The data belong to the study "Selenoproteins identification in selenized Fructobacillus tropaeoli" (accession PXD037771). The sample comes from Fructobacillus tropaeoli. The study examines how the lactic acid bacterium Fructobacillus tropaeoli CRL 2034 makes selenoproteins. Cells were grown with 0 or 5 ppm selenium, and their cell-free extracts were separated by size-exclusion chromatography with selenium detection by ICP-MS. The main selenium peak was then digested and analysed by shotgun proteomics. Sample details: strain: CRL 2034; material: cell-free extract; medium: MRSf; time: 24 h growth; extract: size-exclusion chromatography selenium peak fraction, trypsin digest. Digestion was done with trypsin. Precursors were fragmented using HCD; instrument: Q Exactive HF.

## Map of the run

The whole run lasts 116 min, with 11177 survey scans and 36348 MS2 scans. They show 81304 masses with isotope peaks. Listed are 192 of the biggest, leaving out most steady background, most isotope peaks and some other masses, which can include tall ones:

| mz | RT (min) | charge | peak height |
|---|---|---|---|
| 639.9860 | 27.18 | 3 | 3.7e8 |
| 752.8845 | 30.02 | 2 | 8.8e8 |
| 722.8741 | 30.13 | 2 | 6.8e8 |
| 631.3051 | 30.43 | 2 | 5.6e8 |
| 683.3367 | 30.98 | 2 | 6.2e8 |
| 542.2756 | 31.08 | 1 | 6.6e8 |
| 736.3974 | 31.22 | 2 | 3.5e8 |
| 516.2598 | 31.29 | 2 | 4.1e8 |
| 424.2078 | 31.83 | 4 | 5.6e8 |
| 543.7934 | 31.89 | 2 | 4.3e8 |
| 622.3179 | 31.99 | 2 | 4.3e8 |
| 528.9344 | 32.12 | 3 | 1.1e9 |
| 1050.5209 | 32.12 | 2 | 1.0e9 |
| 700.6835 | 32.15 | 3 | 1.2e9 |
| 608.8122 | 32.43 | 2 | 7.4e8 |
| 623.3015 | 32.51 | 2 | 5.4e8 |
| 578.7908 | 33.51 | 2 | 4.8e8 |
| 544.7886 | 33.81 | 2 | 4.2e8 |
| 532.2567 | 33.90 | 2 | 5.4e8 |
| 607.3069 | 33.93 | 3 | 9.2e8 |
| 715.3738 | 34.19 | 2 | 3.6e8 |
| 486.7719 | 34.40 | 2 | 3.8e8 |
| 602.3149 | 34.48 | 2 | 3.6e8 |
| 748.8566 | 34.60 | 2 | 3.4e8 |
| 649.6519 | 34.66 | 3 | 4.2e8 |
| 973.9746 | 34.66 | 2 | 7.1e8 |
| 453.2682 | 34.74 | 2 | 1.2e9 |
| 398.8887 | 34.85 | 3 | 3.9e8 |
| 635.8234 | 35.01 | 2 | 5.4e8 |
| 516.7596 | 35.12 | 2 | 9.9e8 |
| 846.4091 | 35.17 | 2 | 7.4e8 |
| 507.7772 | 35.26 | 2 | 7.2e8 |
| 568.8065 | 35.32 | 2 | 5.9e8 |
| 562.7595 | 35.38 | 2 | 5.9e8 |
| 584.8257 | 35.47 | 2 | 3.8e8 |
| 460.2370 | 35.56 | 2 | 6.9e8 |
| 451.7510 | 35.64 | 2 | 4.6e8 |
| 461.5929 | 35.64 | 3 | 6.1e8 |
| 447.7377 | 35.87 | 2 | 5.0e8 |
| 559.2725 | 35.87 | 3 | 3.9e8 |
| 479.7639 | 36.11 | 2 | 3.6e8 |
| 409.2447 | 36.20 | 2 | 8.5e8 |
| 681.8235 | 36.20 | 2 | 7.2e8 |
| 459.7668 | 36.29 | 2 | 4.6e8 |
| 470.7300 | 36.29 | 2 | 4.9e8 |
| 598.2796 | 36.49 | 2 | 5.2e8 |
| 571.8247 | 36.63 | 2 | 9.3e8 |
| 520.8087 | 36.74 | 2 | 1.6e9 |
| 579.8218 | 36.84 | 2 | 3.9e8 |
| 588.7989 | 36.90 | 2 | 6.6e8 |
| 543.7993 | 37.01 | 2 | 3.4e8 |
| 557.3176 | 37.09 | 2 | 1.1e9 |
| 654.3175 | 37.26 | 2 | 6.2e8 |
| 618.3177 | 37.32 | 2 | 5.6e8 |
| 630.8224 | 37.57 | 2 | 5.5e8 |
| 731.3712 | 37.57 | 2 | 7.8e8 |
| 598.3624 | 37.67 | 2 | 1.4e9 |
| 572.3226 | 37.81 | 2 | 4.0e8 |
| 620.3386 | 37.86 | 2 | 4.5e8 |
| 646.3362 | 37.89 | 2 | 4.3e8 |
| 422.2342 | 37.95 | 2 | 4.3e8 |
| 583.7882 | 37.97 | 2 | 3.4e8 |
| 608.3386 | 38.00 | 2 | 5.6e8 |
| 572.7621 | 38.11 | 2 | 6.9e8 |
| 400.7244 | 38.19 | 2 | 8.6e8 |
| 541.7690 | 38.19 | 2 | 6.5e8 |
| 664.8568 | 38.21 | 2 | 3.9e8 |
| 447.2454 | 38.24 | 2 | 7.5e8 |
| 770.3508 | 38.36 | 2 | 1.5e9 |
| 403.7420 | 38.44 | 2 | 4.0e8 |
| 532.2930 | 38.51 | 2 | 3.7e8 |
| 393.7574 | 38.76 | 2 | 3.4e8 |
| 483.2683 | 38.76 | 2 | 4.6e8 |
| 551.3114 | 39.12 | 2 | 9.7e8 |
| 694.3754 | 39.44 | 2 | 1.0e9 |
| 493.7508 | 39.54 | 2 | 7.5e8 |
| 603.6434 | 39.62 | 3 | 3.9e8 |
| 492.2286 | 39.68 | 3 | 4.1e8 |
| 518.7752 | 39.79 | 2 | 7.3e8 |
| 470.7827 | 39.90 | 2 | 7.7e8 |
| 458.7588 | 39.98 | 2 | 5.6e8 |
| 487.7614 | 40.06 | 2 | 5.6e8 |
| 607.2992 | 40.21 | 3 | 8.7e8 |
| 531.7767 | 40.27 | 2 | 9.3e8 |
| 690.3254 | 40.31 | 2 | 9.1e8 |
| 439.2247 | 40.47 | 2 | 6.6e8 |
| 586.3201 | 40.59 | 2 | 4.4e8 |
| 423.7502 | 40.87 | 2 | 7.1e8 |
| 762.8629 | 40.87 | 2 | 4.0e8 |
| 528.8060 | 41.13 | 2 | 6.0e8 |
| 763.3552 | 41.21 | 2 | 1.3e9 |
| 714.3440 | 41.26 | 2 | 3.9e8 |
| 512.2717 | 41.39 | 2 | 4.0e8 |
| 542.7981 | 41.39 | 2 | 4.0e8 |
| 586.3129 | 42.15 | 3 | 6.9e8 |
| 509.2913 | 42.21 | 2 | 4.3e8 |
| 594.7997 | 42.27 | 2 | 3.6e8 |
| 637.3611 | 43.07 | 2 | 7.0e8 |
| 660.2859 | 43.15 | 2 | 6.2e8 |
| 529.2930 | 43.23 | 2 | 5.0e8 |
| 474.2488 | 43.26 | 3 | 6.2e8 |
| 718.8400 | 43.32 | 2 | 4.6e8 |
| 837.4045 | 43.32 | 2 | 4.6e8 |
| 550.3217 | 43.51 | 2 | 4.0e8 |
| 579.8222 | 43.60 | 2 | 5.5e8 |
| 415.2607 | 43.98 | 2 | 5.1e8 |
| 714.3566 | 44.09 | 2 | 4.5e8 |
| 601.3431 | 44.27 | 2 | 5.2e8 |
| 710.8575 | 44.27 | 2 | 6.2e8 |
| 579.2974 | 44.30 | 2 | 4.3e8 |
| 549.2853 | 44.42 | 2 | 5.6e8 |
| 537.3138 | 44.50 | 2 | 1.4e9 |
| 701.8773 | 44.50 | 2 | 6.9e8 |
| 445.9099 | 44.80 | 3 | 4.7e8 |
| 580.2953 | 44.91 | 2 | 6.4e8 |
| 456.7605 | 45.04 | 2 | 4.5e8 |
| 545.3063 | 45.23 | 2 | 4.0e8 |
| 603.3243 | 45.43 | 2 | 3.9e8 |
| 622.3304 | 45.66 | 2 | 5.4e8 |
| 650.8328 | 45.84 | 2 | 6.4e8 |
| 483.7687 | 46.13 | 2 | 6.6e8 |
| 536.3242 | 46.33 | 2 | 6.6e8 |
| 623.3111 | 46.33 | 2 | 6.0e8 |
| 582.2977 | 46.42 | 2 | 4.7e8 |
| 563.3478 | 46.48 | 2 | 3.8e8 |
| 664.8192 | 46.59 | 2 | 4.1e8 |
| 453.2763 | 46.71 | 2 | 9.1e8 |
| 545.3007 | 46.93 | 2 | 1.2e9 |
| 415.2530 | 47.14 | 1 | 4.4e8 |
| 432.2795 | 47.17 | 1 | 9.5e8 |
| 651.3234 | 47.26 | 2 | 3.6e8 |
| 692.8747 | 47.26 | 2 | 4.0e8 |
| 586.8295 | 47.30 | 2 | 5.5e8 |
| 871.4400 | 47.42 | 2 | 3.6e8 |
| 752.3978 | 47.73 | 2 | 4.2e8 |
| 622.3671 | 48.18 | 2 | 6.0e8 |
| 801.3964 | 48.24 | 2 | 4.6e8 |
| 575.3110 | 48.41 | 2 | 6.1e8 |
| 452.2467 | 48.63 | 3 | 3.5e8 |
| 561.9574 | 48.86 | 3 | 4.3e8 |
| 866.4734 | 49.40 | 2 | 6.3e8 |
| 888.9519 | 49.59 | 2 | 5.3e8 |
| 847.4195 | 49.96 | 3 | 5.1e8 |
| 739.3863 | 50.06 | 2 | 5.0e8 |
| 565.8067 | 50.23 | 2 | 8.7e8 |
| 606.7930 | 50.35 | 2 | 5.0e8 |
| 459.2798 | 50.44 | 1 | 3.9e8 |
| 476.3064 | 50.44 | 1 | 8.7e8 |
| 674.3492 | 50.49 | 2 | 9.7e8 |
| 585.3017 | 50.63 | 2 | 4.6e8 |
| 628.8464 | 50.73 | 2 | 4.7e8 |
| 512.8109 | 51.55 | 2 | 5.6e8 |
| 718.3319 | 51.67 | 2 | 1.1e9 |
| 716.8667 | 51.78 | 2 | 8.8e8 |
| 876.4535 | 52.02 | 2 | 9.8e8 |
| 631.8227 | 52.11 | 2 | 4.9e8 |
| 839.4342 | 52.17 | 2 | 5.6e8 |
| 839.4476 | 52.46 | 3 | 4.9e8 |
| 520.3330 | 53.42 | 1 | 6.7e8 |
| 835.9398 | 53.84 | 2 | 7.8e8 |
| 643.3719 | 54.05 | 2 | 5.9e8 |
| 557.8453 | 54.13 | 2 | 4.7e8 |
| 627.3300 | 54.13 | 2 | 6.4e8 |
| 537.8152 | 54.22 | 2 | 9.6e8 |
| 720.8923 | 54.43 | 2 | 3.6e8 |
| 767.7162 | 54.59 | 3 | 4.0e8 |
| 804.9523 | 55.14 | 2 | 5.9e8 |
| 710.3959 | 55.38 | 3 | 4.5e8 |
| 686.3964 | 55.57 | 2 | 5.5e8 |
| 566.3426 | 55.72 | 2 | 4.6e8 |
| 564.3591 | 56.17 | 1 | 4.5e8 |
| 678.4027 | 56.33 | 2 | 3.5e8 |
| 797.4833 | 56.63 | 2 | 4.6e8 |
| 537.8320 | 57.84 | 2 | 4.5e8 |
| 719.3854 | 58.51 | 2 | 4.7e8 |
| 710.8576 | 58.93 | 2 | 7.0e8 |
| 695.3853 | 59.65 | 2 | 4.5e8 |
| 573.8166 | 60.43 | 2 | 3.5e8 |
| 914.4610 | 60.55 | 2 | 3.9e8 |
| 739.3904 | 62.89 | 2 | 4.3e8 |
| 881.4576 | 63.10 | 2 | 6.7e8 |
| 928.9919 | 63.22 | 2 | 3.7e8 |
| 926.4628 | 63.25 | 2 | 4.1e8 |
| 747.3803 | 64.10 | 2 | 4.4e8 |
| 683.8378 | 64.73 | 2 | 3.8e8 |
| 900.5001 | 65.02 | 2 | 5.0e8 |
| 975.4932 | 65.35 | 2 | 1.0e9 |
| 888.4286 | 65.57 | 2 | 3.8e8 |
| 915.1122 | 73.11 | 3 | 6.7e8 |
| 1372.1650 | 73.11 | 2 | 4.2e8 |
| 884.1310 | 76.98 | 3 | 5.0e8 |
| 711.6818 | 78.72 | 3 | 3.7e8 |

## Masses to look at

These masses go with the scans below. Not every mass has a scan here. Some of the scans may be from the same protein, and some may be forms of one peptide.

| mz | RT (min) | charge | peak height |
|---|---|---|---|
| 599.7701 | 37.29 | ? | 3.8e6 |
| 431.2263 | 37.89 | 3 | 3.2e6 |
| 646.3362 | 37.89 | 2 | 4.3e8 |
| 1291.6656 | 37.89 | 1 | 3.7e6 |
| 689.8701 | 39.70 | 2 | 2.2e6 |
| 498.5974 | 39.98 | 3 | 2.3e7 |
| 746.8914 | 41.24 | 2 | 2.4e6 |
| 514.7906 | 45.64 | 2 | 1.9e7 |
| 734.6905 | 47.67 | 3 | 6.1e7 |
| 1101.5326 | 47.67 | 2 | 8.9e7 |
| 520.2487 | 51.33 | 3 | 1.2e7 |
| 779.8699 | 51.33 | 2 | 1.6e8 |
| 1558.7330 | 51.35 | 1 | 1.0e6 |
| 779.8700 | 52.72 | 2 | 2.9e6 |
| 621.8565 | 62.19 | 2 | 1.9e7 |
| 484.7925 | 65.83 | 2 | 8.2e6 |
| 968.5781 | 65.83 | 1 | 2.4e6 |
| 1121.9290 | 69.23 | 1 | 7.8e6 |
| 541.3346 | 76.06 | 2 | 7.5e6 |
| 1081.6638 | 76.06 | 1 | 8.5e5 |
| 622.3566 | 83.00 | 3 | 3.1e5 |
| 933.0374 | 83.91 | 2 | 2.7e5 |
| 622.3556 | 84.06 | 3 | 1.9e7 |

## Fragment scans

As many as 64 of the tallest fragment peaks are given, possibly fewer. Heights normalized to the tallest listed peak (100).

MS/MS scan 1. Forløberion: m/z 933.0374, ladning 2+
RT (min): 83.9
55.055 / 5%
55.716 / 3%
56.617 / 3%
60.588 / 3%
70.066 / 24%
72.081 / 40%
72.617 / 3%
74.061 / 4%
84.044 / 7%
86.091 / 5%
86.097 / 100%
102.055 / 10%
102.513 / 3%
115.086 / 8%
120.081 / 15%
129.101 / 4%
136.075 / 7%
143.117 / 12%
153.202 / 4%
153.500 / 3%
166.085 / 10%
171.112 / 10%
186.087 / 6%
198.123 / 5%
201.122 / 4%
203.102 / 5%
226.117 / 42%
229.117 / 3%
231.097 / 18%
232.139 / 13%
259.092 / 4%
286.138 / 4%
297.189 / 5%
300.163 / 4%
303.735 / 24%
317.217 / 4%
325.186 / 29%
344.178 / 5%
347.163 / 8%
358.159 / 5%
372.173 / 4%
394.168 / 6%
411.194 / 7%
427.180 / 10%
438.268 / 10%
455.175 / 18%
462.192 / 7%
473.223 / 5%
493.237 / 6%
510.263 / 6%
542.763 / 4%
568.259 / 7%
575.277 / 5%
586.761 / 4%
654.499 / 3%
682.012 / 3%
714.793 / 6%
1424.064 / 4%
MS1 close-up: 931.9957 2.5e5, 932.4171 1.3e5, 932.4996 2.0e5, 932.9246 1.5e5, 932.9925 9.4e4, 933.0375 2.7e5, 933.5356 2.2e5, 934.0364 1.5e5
Top candidate: ANPQVLTLLLQVLDDGR
Reliability: 0.50
Ions assigned: immonium P (70.066) | immonium V (72.081) | immonium T (74.061) | immonium Q-NH3 (84.044) | immonium L/I (86.097) | b2 (186.087) | y2 (232.139) | int PQV (325.186) | y3 (347.163) | b4-NH3 (394.168) | b4 (411.194) | int PQVL (438.268) | y4 (462.192) | b5-NH3 (493.237) | b5 (510.263) | y5 (575.277)

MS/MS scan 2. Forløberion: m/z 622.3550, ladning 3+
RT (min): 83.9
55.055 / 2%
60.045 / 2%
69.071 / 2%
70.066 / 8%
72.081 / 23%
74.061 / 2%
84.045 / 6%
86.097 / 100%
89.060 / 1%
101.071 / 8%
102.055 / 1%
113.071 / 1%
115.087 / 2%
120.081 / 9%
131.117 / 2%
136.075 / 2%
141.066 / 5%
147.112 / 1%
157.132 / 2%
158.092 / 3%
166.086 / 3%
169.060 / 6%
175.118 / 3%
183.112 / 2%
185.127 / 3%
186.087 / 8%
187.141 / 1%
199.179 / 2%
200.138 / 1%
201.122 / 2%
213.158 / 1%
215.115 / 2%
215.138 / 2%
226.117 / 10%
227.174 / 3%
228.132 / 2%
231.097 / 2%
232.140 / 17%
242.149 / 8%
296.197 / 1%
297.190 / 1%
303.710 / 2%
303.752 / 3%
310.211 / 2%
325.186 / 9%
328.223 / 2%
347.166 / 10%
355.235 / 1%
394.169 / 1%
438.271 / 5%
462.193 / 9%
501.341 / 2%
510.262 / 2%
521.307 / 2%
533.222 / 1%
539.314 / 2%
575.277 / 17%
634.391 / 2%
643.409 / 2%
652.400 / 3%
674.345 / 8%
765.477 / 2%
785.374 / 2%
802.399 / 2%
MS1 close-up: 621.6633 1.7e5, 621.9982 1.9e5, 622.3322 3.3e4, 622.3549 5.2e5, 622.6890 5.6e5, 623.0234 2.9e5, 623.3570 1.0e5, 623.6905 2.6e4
Top candidate: ANPQVLTLLLQVLDDGR
Reliability: 0.99
Ions assigned: immonium P (70.066) | immonium V (72.081) | immonium T (74.061) | immonium Q-NH3 (84.045) | immonium L/I (86.097) | immonium Q (101.071) | a2 (158.092) | b2-NH3 (169.060) | y1 (175.118) | b2 (186.087) | int LL-CO (199.179) | int QV-CO (200.138) | int VL (213.158) | y2-NH3 (215.115) | int LT (215.138) | int PQ (226.117) | int LL (227.174) | int QV (228.132) | y2 (232.140) | int LQ (242.149) | int LTL-H2O (310.211) | int PQV (325.186) | int LTL (328.223) | y3 (347.166) | int LLQ (355.235) | b4-NH3 (394.169) | int PQVL (438.271) | y4 (462.193) | b5 (510.262) | int PQVLT (539.314) | y5 (575.277) | int PQVLTL (652.400) | y6 (674.345) | y7-NH3 (785.374) | y7 (802.399)

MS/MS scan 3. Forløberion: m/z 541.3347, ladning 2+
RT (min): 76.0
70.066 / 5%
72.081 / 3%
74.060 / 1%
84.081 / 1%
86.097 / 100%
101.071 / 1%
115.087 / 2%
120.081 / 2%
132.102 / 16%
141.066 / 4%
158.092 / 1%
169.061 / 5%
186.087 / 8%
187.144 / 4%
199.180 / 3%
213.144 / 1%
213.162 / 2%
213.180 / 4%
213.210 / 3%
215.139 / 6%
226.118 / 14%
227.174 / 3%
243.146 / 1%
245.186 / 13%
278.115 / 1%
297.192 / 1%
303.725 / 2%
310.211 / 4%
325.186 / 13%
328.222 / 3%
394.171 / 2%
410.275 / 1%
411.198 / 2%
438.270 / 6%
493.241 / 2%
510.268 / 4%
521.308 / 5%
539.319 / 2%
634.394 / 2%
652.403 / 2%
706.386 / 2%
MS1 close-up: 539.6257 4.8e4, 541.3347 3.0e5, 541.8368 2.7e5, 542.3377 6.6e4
Top candidate: ANPQVLTLLL
Reliability: 0.99
Ions assigned: immonium P (70.066) | immonium V (72.081) | immonium T (74.060) | immonium L/I (86.097) | immonium Q (101.071) | y1 (132.102) | a2 (158.092) | b2-NH3 (169.061) | b2 (186.087) | int LT-CO (187.144) | int LT (215.139) | int PQ (226.118) | y2-H2O (227.174) | y2 (245.186) | int LTL-H2O (310.211) | int PQV (325.186) | int LTL (328.222) | b4-NH3 (394.171) | b4 (411.198) | int PQVL (438.270) | b5-NH3 (493.241) | b5 (510.268) | int PQVLT (539.319) | int PQVLTL (652.403) | b7-H2O (706.386)

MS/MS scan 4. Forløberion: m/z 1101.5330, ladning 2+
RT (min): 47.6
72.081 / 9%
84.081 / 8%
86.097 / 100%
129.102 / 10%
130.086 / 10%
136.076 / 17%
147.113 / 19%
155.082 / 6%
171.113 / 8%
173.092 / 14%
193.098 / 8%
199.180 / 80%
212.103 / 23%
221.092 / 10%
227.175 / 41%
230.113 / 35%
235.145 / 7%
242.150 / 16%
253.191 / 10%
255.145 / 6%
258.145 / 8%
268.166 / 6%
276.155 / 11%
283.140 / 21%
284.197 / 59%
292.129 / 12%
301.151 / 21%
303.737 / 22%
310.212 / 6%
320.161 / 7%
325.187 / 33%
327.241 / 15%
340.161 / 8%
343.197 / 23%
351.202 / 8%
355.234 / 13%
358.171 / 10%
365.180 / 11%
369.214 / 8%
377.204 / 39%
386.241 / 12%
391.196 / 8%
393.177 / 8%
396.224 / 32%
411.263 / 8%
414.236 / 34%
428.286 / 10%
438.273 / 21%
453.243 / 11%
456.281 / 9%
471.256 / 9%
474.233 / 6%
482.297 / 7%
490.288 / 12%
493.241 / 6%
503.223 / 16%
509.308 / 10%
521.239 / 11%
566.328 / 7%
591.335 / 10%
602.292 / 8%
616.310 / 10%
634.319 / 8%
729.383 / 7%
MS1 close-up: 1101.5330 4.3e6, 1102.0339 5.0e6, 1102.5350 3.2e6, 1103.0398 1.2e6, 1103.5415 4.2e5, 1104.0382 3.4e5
Top candidate: LIGATAGYVGYDDNSNTLTEK
Reliability: 0.90
Ions assigned: immonium V (72.081) | immonium K-NH3 (84.081) | immonium L/I (86.097) | y1-H2O (129.102) | y1-NH3 (130.086) | immonium Y (136.076) | y1 (147.113) | int AT-H2O (155.082) | int IG (171.113) | int AT (173.092) | int GY-CO (193.098) | a2 (199.180) | int GAT-H2O (212.103) | int GY (221.092) | b2 (227.175) | int GAT (230.113) | int IGA (242.150) | y2-H2O (258.145) | y2 (276.155) | b3 (284.197) | int AGY (292.129) | int GATA (301.151) | int GYV (320.161) | a4 (327.241) | int IGAT (343.197) | b4 (355.234) | y3 (377.204) | int AGYV (391.196) | int TAGY (393.177) | a5 (428.286) | b5-H2O (438.273) | b5 (456.281) | y4 (490.288) | b6-H2O (509.308) | b7-H2O (566.328) | y5 (591.335)

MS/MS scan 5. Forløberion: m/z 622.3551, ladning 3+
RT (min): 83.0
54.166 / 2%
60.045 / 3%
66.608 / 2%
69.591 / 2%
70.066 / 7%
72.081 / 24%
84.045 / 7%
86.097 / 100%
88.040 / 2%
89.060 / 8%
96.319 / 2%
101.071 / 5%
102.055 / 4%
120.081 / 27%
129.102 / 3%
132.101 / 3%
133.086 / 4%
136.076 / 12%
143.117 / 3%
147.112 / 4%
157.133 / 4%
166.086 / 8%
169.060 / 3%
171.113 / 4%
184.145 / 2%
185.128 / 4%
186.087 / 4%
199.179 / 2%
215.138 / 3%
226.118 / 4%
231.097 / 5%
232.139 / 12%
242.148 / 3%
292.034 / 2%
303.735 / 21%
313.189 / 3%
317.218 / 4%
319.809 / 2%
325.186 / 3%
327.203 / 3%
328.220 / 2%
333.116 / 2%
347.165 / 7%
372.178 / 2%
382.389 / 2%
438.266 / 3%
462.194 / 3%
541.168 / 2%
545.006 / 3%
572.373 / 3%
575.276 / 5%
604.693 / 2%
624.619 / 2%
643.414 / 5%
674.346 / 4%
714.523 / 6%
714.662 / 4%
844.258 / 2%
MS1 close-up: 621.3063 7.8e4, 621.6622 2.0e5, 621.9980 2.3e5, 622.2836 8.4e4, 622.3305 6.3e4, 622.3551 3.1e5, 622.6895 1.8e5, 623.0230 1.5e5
Same precursor as scan 2. The peaks in common include that scan's b2, y2, y3, y4, y5 and y6.
Top candidate: ANPQVLTLLLQVLDDGR
Reliability: 0.90
Ions assigned: immonium P (70.066) | immonium V (72.081) | immonium Q-NH3 (84.045) | immonium L/I (86.097) | immonium D (88.040) | immonium Q (101.071) | b2-NH3 (169.060) | b2 (186.087) | int LT (215.138) | int PQ (226.118) | y2 (232.139) | int LQ (242.148) | int PQV (325.186) | int LTL (328.220) | y3 (347.165) | int PQVL (438.266) | y4 (462.194) | y5 (575.276) | y6 (674.346)

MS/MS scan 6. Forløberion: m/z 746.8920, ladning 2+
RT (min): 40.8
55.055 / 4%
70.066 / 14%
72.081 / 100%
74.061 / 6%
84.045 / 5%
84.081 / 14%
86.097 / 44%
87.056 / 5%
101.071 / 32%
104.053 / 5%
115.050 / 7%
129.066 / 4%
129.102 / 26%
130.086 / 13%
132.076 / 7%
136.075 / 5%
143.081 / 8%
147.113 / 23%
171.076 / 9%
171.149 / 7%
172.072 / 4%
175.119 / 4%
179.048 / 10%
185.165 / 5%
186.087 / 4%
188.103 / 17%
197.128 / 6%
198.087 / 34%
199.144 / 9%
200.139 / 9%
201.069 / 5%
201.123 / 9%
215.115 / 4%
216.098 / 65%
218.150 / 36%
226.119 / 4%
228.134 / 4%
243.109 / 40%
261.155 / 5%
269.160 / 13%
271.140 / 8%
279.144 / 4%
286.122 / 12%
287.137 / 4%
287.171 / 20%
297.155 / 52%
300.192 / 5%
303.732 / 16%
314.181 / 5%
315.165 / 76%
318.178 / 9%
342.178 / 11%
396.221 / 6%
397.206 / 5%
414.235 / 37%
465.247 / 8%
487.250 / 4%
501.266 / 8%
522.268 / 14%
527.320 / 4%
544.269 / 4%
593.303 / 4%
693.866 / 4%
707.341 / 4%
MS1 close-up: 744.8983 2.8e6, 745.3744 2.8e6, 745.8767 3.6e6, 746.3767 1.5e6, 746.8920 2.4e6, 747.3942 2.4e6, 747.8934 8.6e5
Top candidate: NTVVIATSNAGFGNK
Reliability: 0.99
Ions assigned: immonium V (72.081) | immonium T (74.061) | immonium K-NH3 (84.081) | immonium L/I (86.097) | a1 (87.056) | int AG-CO (101.071) | int AG (129.066) | y1-H2O (129.102) | y1-NH3 (130.086) | y1 (147.113) | int VV-CO (171.149) | int GN (172.072) | int NA (186.087) | a2 (188.103) | b2-H2O (198.087) | int VV (199.144) | int TV (201.123) | b2 (216.098) | int NAG (243.109) | y2 (261.155) | a3 (287.171) | b3-H2O (297.155) | int TVV (300.192) | b3 (315.165) | y3 (318.178) | b4-H2O (396.221) | b4-NH3 (397.206) | b4 (414.235) | y4 (465.247) | y5 (522.268) | b5 (527.320) | y6 (593.303) | y7 (707.341)

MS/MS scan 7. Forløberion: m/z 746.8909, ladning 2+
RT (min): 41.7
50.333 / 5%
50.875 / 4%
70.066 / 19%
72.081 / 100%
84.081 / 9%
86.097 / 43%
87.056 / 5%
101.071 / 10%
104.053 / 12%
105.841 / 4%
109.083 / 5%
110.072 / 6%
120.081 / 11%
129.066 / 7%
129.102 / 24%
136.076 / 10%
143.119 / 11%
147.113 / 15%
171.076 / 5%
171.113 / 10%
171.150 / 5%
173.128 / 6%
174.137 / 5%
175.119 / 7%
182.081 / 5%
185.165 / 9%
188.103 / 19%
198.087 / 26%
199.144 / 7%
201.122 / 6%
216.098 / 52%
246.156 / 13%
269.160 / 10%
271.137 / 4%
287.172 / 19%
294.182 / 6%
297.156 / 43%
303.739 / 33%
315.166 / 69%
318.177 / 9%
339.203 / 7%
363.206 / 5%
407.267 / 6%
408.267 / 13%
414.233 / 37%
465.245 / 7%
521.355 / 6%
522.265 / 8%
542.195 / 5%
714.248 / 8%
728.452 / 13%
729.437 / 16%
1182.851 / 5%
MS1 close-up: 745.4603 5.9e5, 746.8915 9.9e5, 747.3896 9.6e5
Same precursor as scan 6. Shared peaks include scan 6's b2, b3, b4, y1, y3, y4 and y5.
Top candidate: NTVVIATSNAGFGNK
Reliability: 0.95
Ions assigned: immonium V (72.081) | immonium K-NH3 (84.081) | immonium L/I (86.097) | a1 (87.056) | int AG-CO (101.071) | immonium F (120.081) | int AG (129.066) | y1-H2O (129.102) | y1 (147.113) | int VV-CO (171.150) | int TV-CO (173.128) | a2 (188.103) | b2-H2O (198.087) | int VV (199.144) | int TV (201.122) | b2 (216.098) | a3 (287.172) | b3-H2O (297.156) | b3 (315.166) | y3 (318.177) | b4 (414.233) | y4 (465.245) | y5 (522.265)

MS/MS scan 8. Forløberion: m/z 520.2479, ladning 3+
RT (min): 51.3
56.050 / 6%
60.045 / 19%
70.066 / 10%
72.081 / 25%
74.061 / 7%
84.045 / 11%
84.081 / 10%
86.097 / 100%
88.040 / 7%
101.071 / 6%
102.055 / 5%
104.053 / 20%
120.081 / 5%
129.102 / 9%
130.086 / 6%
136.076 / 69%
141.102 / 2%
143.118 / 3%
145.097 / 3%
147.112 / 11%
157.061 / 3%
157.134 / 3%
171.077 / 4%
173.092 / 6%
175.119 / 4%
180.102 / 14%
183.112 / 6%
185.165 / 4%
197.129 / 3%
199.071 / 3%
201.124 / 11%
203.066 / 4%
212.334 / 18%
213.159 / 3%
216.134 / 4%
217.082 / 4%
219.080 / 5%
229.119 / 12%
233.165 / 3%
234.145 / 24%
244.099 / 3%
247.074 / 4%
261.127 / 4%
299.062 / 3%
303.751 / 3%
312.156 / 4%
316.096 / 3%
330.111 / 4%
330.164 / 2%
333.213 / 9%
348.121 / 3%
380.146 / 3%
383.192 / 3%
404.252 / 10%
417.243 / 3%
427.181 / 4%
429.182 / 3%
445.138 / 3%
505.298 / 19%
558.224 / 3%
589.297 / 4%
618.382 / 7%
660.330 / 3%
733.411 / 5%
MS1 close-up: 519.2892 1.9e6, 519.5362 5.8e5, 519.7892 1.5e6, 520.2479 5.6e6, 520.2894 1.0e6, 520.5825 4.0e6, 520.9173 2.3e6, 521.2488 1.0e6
Top candidate: LDMSEYSDLTAVSK
Reliability: 0.99
Ions assigned: immonium S (60.045) | immonium V (72.081) | y1++ (74.061) | immonium E-H2O (84.045) | immonium K-NH3 (84.081) | immonium L/I (86.097) | immonium D (88.040) | immonium E (102.055) | immonium M (104.053) | y1-H2O (129.102) | y1-NH3 (130.086) | immonium Y (136.076) | int TA-CO (145.097) | y1 (147.112) | int TA (173.092) | int SE-H2O (199.071) | a2 (201.124) | int SD (203.066) | y2-H2O (216.134) | int SE (217.082) | int MS (219.080) | b2 (229.119) | y2 (234.145) | int DM (247.074) | int DLT-H2O (312.156) | int MSE-H2O (330.111) | int DLT (330.164) | y3 (333.213) | int MSE (348.121) | int SEY (380.146) | y4 (404.252) | b4-H2O (429.182) | y5 (505.298) | b5-H2O (558.224) | y6 (618.382) | y7 (733.411)

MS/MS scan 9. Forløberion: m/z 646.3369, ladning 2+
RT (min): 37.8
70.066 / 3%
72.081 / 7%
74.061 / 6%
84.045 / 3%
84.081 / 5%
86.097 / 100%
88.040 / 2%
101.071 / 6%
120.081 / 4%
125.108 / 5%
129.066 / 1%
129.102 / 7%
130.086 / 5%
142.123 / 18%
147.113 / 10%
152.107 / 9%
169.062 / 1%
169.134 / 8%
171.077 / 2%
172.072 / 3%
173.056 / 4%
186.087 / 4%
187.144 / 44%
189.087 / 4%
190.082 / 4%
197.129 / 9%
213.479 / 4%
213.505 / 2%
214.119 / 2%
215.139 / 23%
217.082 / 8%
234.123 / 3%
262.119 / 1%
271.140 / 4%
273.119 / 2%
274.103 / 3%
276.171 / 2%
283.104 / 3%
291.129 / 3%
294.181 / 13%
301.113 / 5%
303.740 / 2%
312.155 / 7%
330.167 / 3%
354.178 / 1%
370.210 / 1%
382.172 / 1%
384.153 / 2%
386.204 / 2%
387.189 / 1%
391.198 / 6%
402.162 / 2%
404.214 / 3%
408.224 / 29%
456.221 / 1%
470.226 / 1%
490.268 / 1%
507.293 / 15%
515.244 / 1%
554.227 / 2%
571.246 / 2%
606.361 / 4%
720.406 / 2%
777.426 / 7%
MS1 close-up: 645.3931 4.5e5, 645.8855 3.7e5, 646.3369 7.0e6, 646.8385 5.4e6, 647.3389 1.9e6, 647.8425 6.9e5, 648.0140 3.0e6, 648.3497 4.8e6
Top candidate: LTDGQGNVVNFK
Reliability: 0.99
Ions assigned: immonium V (72.081) | immonium T (74.061) | immonium Q-NH3 (84.045) | immonium K-NH3 (84.081) | immonium L/I (86.097) | immonium D (88.040) | immonium Q (101.071) | immonium F (120.081) | y1-H2O (129.102) | y1-NH3 (130.086) | y1 (147.113) | int GN (172.072) | int DG (173.056) | int GQ (186.087) | a2 (187.144) | int TD-CO (189.087) | b2-H2O (197.129) | int NV (214.119) | b2 (215.139) | int TD (217.082) | int NF-CO (234.123) | int NF (262.119) | int GNV (271.140) | int TDG (274.103) | y2-H2O (276.171) | y2 (294.181) | int DGQ (301.113) | b3-H2O (312.155) | b3 (330.167) | int GNVV (370.210) | b4 (387.189) | y3-NH3 (391.198) | int TDGQ (402.162) | y3 (408.224) | y4-NH3 (490.268) | y4 (507.293) | b5 (515.244) | y5 (606.361) | y6 (720.406) | y7 (777.426)

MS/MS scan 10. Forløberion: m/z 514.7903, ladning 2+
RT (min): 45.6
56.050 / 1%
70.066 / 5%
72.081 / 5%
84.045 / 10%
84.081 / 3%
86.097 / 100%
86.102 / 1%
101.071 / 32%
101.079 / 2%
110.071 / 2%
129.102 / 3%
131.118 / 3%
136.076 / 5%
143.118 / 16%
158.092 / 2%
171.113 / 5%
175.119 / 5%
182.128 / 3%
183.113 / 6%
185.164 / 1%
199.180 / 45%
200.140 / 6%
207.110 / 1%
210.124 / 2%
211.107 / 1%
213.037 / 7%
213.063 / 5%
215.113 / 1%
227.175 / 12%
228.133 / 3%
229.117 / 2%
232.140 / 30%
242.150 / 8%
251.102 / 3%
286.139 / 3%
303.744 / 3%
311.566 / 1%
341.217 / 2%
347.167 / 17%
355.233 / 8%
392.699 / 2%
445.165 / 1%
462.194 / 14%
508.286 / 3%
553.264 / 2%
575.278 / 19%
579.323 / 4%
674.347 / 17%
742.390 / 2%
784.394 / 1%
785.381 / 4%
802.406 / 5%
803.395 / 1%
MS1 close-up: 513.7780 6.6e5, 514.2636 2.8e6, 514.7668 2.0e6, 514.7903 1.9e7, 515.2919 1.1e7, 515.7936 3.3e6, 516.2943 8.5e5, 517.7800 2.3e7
Relative to scan 2, this peptide measures about 836.48 Da lighter. Shared peaks include scan 2's y1, y2, y3, y4, y5, y6 and y7.
Top candidate: LLQVLDDGR
Reliability: 0.99
Ions assigned: immonium V (72.081) | immonium Q-NH3 (84.045) | immonium L/I (86.097) | immonium Q (101.071) | y1-NH3 (158.092) | y1 (175.119) | a2 (199.180) | int QV-CO (200.140) | y2-NH3 (215.113) | b2 (227.175) | int QV (228.133) | int LD (229.117) | y2 (232.140) | int LQ (242.150) | int LQV (341.217) | y3 (347.167) | b3 (355.233) | y7-H2O++ (392.699) | y4-NH3 (445.165) | y4 (462.194) | y5 (575.278) | y6 (674.347) | y7-H2O (784.394) | y7-NH3 (785.381) | y7 (802.406)

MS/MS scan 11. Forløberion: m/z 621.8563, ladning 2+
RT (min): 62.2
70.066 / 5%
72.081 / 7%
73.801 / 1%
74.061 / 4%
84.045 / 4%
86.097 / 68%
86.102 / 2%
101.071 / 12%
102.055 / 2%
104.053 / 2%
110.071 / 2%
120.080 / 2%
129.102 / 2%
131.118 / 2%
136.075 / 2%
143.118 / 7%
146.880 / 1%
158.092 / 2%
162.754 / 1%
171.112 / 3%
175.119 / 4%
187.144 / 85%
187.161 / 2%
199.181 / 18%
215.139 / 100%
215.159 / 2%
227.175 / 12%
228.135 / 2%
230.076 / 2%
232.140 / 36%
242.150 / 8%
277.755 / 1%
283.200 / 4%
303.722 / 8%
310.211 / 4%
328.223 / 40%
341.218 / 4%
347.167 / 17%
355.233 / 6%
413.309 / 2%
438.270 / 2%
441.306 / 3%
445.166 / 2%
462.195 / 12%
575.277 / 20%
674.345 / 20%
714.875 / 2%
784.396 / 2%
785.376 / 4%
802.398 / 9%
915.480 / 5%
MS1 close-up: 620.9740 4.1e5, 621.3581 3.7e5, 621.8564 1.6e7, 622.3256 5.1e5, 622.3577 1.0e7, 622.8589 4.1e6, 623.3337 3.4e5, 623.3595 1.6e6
Relative to scan 10, the neutral mass is about 214.13 Da heavier. The peaks in common include scan 10's y1, y2, y3, y4, y5, y6 and y7. Shifted by that mass: that scan's b2 to 441.306 (b4 here).
Top candidate: TLLLQVLDDGR
Reliability: 0.99
Ions assigned: immonium V (72.081) | a1 (74.061) | immonium Q-NH3 (84.045) | immonium L/I (86.097) | immonium Q (101.071) | y1-NH3 (158.092) | y1 (175.119) | a2 (187.144) | int LL-CO (199.181) | b2 (215.139) | int LL (227.175) | int QV (228.135) | y2 (232.140) | int LQ (242.150) | b3-H2O (310.211) | b3 (328.223) | int LQV (341.218) | y3 (347.167) | int LLQ (355.233) | a4 (413.309) | b4 (441.306) | y4-NH3 (445.166) | y4 (462.195) | y5 (575.277) | y6 (674.345) | y7-H2O (784.396) | y7-NH3 (785.376) | y7 (802.398) | y8 (915.480)

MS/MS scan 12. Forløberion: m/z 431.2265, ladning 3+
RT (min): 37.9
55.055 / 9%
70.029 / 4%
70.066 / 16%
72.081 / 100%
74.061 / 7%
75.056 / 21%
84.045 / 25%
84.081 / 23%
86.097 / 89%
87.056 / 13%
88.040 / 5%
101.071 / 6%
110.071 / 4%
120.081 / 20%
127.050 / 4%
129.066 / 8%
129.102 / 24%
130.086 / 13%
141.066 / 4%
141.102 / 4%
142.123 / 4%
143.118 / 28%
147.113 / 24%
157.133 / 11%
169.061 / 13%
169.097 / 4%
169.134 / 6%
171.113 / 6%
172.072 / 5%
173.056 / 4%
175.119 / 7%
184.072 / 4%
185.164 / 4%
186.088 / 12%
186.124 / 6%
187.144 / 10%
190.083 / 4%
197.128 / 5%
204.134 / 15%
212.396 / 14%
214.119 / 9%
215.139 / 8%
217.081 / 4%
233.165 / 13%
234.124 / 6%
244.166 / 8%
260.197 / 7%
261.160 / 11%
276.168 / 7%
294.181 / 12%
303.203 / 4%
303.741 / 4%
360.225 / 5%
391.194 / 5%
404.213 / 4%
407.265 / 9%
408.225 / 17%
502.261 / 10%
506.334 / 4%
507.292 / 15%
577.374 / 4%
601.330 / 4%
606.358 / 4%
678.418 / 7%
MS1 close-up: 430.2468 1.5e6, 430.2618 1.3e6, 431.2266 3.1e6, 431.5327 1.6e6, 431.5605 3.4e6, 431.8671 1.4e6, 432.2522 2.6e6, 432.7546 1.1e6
Same neutral mass as scan 9, at another charge and at about the same time. Shared peaks include that scan's b2, y1, y2, y3, y4 and y5.
Top candidate: LTDGQGNVVNFK
Reliability: 0.99
Ions assigned: immonium V (72.081) | y1++ (74.061) | immonium Q-NH3 (84.045) | immonium K-NH3 (84.081) | immonium L/I (86.097) | immonium N (87.056) | immonium D (88.040) | immonium Q (101.071) | immonium F (120.081) | y1-H2O (129.102) | y1-NH3 (130.086) | y1 (147.113) | int GN (172.072) | int DG (173.056) | int GQ (186.088) | int NV-CO (186.124) | a2 (187.144) | b2-H2O (197.128) | int NV (214.119) | b2 (215.139) | int TD (217.081) | y2 (294.181) | y3-NH3 (391.194) | y3 (408.225) | y4 (507.292) | y5 (606.358)

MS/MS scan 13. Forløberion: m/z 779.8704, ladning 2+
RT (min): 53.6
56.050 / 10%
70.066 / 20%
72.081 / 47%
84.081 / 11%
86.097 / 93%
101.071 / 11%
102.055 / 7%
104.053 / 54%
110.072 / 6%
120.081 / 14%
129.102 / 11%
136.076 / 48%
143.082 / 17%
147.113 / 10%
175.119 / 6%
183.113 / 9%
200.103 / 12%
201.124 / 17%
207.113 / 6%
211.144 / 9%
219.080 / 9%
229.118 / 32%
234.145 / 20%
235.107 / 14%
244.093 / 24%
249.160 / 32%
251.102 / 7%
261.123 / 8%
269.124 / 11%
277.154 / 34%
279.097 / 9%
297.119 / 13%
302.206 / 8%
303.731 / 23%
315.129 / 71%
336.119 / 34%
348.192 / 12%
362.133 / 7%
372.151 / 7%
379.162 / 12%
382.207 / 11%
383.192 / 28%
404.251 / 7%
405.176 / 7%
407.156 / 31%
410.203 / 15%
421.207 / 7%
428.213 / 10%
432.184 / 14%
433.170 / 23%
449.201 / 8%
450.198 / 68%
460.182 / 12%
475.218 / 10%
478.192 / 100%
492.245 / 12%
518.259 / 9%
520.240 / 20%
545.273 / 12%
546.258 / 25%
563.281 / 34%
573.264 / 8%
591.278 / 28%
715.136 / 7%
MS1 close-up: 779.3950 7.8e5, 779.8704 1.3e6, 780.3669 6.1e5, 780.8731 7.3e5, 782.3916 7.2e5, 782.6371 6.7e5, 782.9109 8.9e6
The same neutral mass as scan 8, in a different charge state, but 2 min later. Shared peaks include that scan's b2, y1, y2 and y4.
Top candidate: LDMSEYSDLTAVSK
Reliability: 0.90
Ions assigned: immonium V (72.081) | immonium K-NH3 (84.081) | immonium L/I (86.097) | immonium E (102.055) | immonium M (104.053) | y1-H2O (129.102) | immonium Y (136.076) | y1 (147.113) | a2 (201.124) | b2 (229.118) | y2 (234.145) | y4 (404.251) | y11-H2O++ (591.278)

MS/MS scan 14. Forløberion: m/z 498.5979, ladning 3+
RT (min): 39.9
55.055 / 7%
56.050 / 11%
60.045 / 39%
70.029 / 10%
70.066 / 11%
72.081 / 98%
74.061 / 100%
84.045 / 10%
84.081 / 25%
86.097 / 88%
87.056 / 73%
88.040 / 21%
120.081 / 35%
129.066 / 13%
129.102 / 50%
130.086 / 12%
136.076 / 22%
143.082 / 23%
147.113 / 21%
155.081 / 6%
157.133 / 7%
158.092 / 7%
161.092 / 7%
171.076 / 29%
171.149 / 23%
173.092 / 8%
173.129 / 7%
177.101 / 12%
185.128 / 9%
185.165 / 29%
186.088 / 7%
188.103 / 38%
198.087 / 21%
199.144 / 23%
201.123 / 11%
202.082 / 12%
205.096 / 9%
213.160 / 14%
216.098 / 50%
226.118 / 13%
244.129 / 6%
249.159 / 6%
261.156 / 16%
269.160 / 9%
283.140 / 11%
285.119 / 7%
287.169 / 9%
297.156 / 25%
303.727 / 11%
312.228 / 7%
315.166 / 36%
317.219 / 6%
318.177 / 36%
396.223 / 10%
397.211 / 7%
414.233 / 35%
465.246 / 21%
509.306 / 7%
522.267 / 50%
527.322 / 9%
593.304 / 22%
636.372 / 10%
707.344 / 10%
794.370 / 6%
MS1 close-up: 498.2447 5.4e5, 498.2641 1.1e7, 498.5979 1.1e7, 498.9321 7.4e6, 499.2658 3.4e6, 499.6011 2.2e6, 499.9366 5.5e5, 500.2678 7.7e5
Top candidate: NTVVIATSNAGFGNK as its M+1 isotope
Reliability: 0.99
Ions assigned: immonium S (60.045) | immonium V (72.081) | y1++ (74.061) | immonium K-NH3 (84.081) | immonium L/I (86.097) | a1 (87.056) | immonium F (120.081) | int AG (129.066) | y1-H2O (129.102) | y1-NH3 (130.086) | y1 (147.113) | int AT-H2O (155.081) | int IA-CO (157.133) | int NA-CO (158.092) | int VV-CO (171.149) | int AT (173.092) | int TV-CO (173.129) | int GF-CO (177.101) | int IA (185.128) | int VI-CO (185.165) | int NA (186.088) | a2 (188.103) | b2-H2O (198.087) | int VV (199.144) | int TV (201.123) | int SN (202.082) | int GF (205.096) | int VI (213.160) | b2 (216.098) | y2-NH3 (244.129) | y2 (261.156) | a3 (287.169) | y6++ (297.156) | int VVI (312.228) | b3 (315.166) | y3 (318.177) | b4-H2O (396.223) | b4-NH3 (397.211) | b4 (414.233) | y4 (465.246) | b5-H2O (509.306) | y5 (522.267) | b5 (527.322) | y6 (593.304) | y7 (707.344)

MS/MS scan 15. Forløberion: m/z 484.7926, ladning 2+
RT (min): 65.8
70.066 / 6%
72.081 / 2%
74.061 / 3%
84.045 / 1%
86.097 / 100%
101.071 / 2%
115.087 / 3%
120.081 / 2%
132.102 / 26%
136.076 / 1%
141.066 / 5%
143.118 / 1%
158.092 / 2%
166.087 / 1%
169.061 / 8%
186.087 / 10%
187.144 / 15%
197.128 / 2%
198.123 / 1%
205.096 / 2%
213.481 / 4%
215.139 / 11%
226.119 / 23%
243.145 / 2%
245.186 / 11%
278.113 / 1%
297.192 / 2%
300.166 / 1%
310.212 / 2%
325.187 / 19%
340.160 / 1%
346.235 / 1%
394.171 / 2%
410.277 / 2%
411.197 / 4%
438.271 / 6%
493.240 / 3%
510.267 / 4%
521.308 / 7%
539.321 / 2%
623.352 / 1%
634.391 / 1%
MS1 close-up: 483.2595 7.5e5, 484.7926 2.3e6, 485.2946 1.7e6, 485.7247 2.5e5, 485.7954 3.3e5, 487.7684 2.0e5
Relative to scan 3, the neutral mass is about 113.08 Da lighter. Shared peaks include scan 3's b2, b4, b5, y1 and y2.
Top candidate: ANPQVLTLL
Reliability: 0.99
Ions assigned: immonium P (70.066) | immonium V (72.081) | immonium T (74.061) | immonium Q-NH3 (84.045) | immonium L/I (86.097) | immonium Q (101.071) | y1 (132.102) | a2 (158.092) | b2-NH3 (169.061) | b2 (186.087) | int LT-CO (187.144) | int LT-H2O (197.128) | int PQ-CO (198.123) | int LT (215.139) | int PQ (226.119) | y2 (245.186) | int PQV (325.187) | int NPQ (340.160) | y3 (346.235) | b4-NH3 (394.171) | b4 (411.197) | int PQVL (438.271) | b5-NH3 (493.240) | b5 (510.267) | int PQVLT (539.321) | b6 (623.352)

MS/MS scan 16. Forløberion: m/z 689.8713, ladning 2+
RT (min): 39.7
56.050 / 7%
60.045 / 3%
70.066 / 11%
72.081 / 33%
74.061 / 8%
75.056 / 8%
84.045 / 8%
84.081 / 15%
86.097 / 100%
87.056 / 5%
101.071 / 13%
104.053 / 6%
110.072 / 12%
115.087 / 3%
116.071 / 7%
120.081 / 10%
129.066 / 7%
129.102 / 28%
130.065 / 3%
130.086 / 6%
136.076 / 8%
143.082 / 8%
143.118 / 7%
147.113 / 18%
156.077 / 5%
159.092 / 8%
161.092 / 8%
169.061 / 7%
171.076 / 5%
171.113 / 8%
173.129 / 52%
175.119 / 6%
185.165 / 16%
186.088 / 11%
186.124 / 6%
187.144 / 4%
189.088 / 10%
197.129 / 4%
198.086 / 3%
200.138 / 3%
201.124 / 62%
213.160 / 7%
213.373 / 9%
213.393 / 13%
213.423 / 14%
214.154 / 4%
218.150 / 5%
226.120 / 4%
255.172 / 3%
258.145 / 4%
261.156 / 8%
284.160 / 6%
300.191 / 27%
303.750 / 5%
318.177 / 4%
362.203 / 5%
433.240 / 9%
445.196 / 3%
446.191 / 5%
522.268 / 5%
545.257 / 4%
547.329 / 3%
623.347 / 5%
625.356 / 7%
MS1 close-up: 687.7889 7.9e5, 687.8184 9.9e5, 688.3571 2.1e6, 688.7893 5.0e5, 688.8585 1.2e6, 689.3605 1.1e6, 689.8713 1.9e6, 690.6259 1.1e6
Top candidate: TVVIATSNAGFGNK
Reliability: 0.50
Ions assigned: immonium S (60.045) | immonium V (72.081) | a1 (74.061) | immonium K-NH3 (84.081) | immonium L/I (86.097) | immonium N (87.056) | int AG-CO (101.071) | immonium F (120.081) | int AG (129.066) | y1-H2O (129.102) | y1-NH3 (130.086) | y1 (147.113) | int TS-CO (161.092) | int TS-H2O (171.076) | a2 (173.129) | int VI-CO (185.165) | int NA (186.088) | int TS (189.088) | b2 (201.124) | int VI (213.160) | y2 (261.156) | b3 (300.191) | y3 (318.177) | y5 (522.268)

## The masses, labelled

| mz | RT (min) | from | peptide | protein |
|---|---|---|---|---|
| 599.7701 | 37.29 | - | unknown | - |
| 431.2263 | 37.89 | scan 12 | LTDGQGNVVNFK | ATP-binding subunit ClpA (ClpA) (A0A3F3H4L1) |
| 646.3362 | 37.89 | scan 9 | LTDGQGNVVNFK | ATP-binding subunit ClpA (ClpA) (A0A3F3H4L1) |
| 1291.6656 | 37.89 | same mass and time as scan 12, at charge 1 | LTDGQGNVVNFK | ATP-binding subunit ClpA (ClpA) (A0A3F3H4L1) |
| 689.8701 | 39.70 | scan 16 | TVVIATSNAGFGNK (only a guess) | ATP-binding subunit ClpA (ClpA) (A0A3F3H4L1), if the peptide is right |
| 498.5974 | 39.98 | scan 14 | NTVVIATSNAGFGNK as its M+1 isotope | ATP-binding subunit ClpA (ClpA) (A0A3F3H4L1) |
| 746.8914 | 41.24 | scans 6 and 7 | NTVVIATSNAGFGNK | ATP-binding subunit ClpA (ClpA) (A0A3F3H4L1) |
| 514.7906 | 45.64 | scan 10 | LLQVLDDGR | ATP-binding subunit ClpA (ClpA) (A0A3F3H4L1) |
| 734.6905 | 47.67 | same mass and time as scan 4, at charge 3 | LIGATAGYVGYDDNSNTLTEK | ATP-binding subunit ClpA (ClpA) (A0A3F3H4L1) |
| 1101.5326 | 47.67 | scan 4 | LIGATAGYVGYDDNSNTLTEK | ATP-binding subunit ClpA (ClpA) (A0A3F3H4L1) |
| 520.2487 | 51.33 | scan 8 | LDMSEYSDLTAVSK | ATP-binding subunit ClpA (ClpA) (A0A3F3H4L1) |
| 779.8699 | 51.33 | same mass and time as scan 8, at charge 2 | LDMSEYSDLTAVSK | ATP-binding subunit ClpA (ClpA) (A0A3F3H4L1) |
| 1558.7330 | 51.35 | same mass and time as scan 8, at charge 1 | LDMSEYSDLTAVSK | ATP-binding subunit ClpA (ClpA) (A0A3F3H4L1) |
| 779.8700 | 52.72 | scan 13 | LDMSEYSDLTAVSK | ATP-binding subunit ClpA (ClpA) (A0A3F3H4L1) |
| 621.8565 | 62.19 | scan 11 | TLLLQVLDDGR | ATP-binding subunit ClpA (ClpA) (A0A3F3H4L1) |
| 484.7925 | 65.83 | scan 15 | ANPQVLTLL | ATP-binding subunit ClpA (ClpA) (A0A3F3H4L1) |
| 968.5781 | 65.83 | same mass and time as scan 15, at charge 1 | ANPQVLTLL | ATP-binding subunit ClpA (ClpA) (A0A3F3H4L1) |
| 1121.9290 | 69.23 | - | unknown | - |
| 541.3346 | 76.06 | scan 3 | ANPQVLTLLL | ATP-binding subunit ClpA (ClpA) (A0A3F3H4L1) |
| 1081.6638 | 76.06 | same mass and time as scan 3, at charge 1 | ANPQVLTLLL | ATP-binding subunit ClpA (ClpA) (A0A3F3H4L1) |
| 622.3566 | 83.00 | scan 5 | ANPQVLTLLLQVLDDGR | ATP-binding subunit ClpA (ClpA) (A0A3F3H4L1) |
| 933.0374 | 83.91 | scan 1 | ANPQVLTLLLQVLDDGR (only a guess) | ATP-binding subunit ClpA (ClpA) (A0A3F3H4L1), if the peptide is right |
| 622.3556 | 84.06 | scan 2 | ANPQVLTLLLQVLDDGR | ATP-binding subunit ClpA (ClpA) (A0A3F3H4L1) |

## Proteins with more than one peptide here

- Scans 2, 3, 4, 5, 6, 7, 8, 9, 10, 11, 12, 13, 14 and 15: 9 peptides of ATP-binding subunit ClpA (ClpA) (FTRO_0080070, A0A3F3H4L1). These scans cover residues 490-524 and 541-584 of its 720 residues. Scans 1 and 16 may belong here too.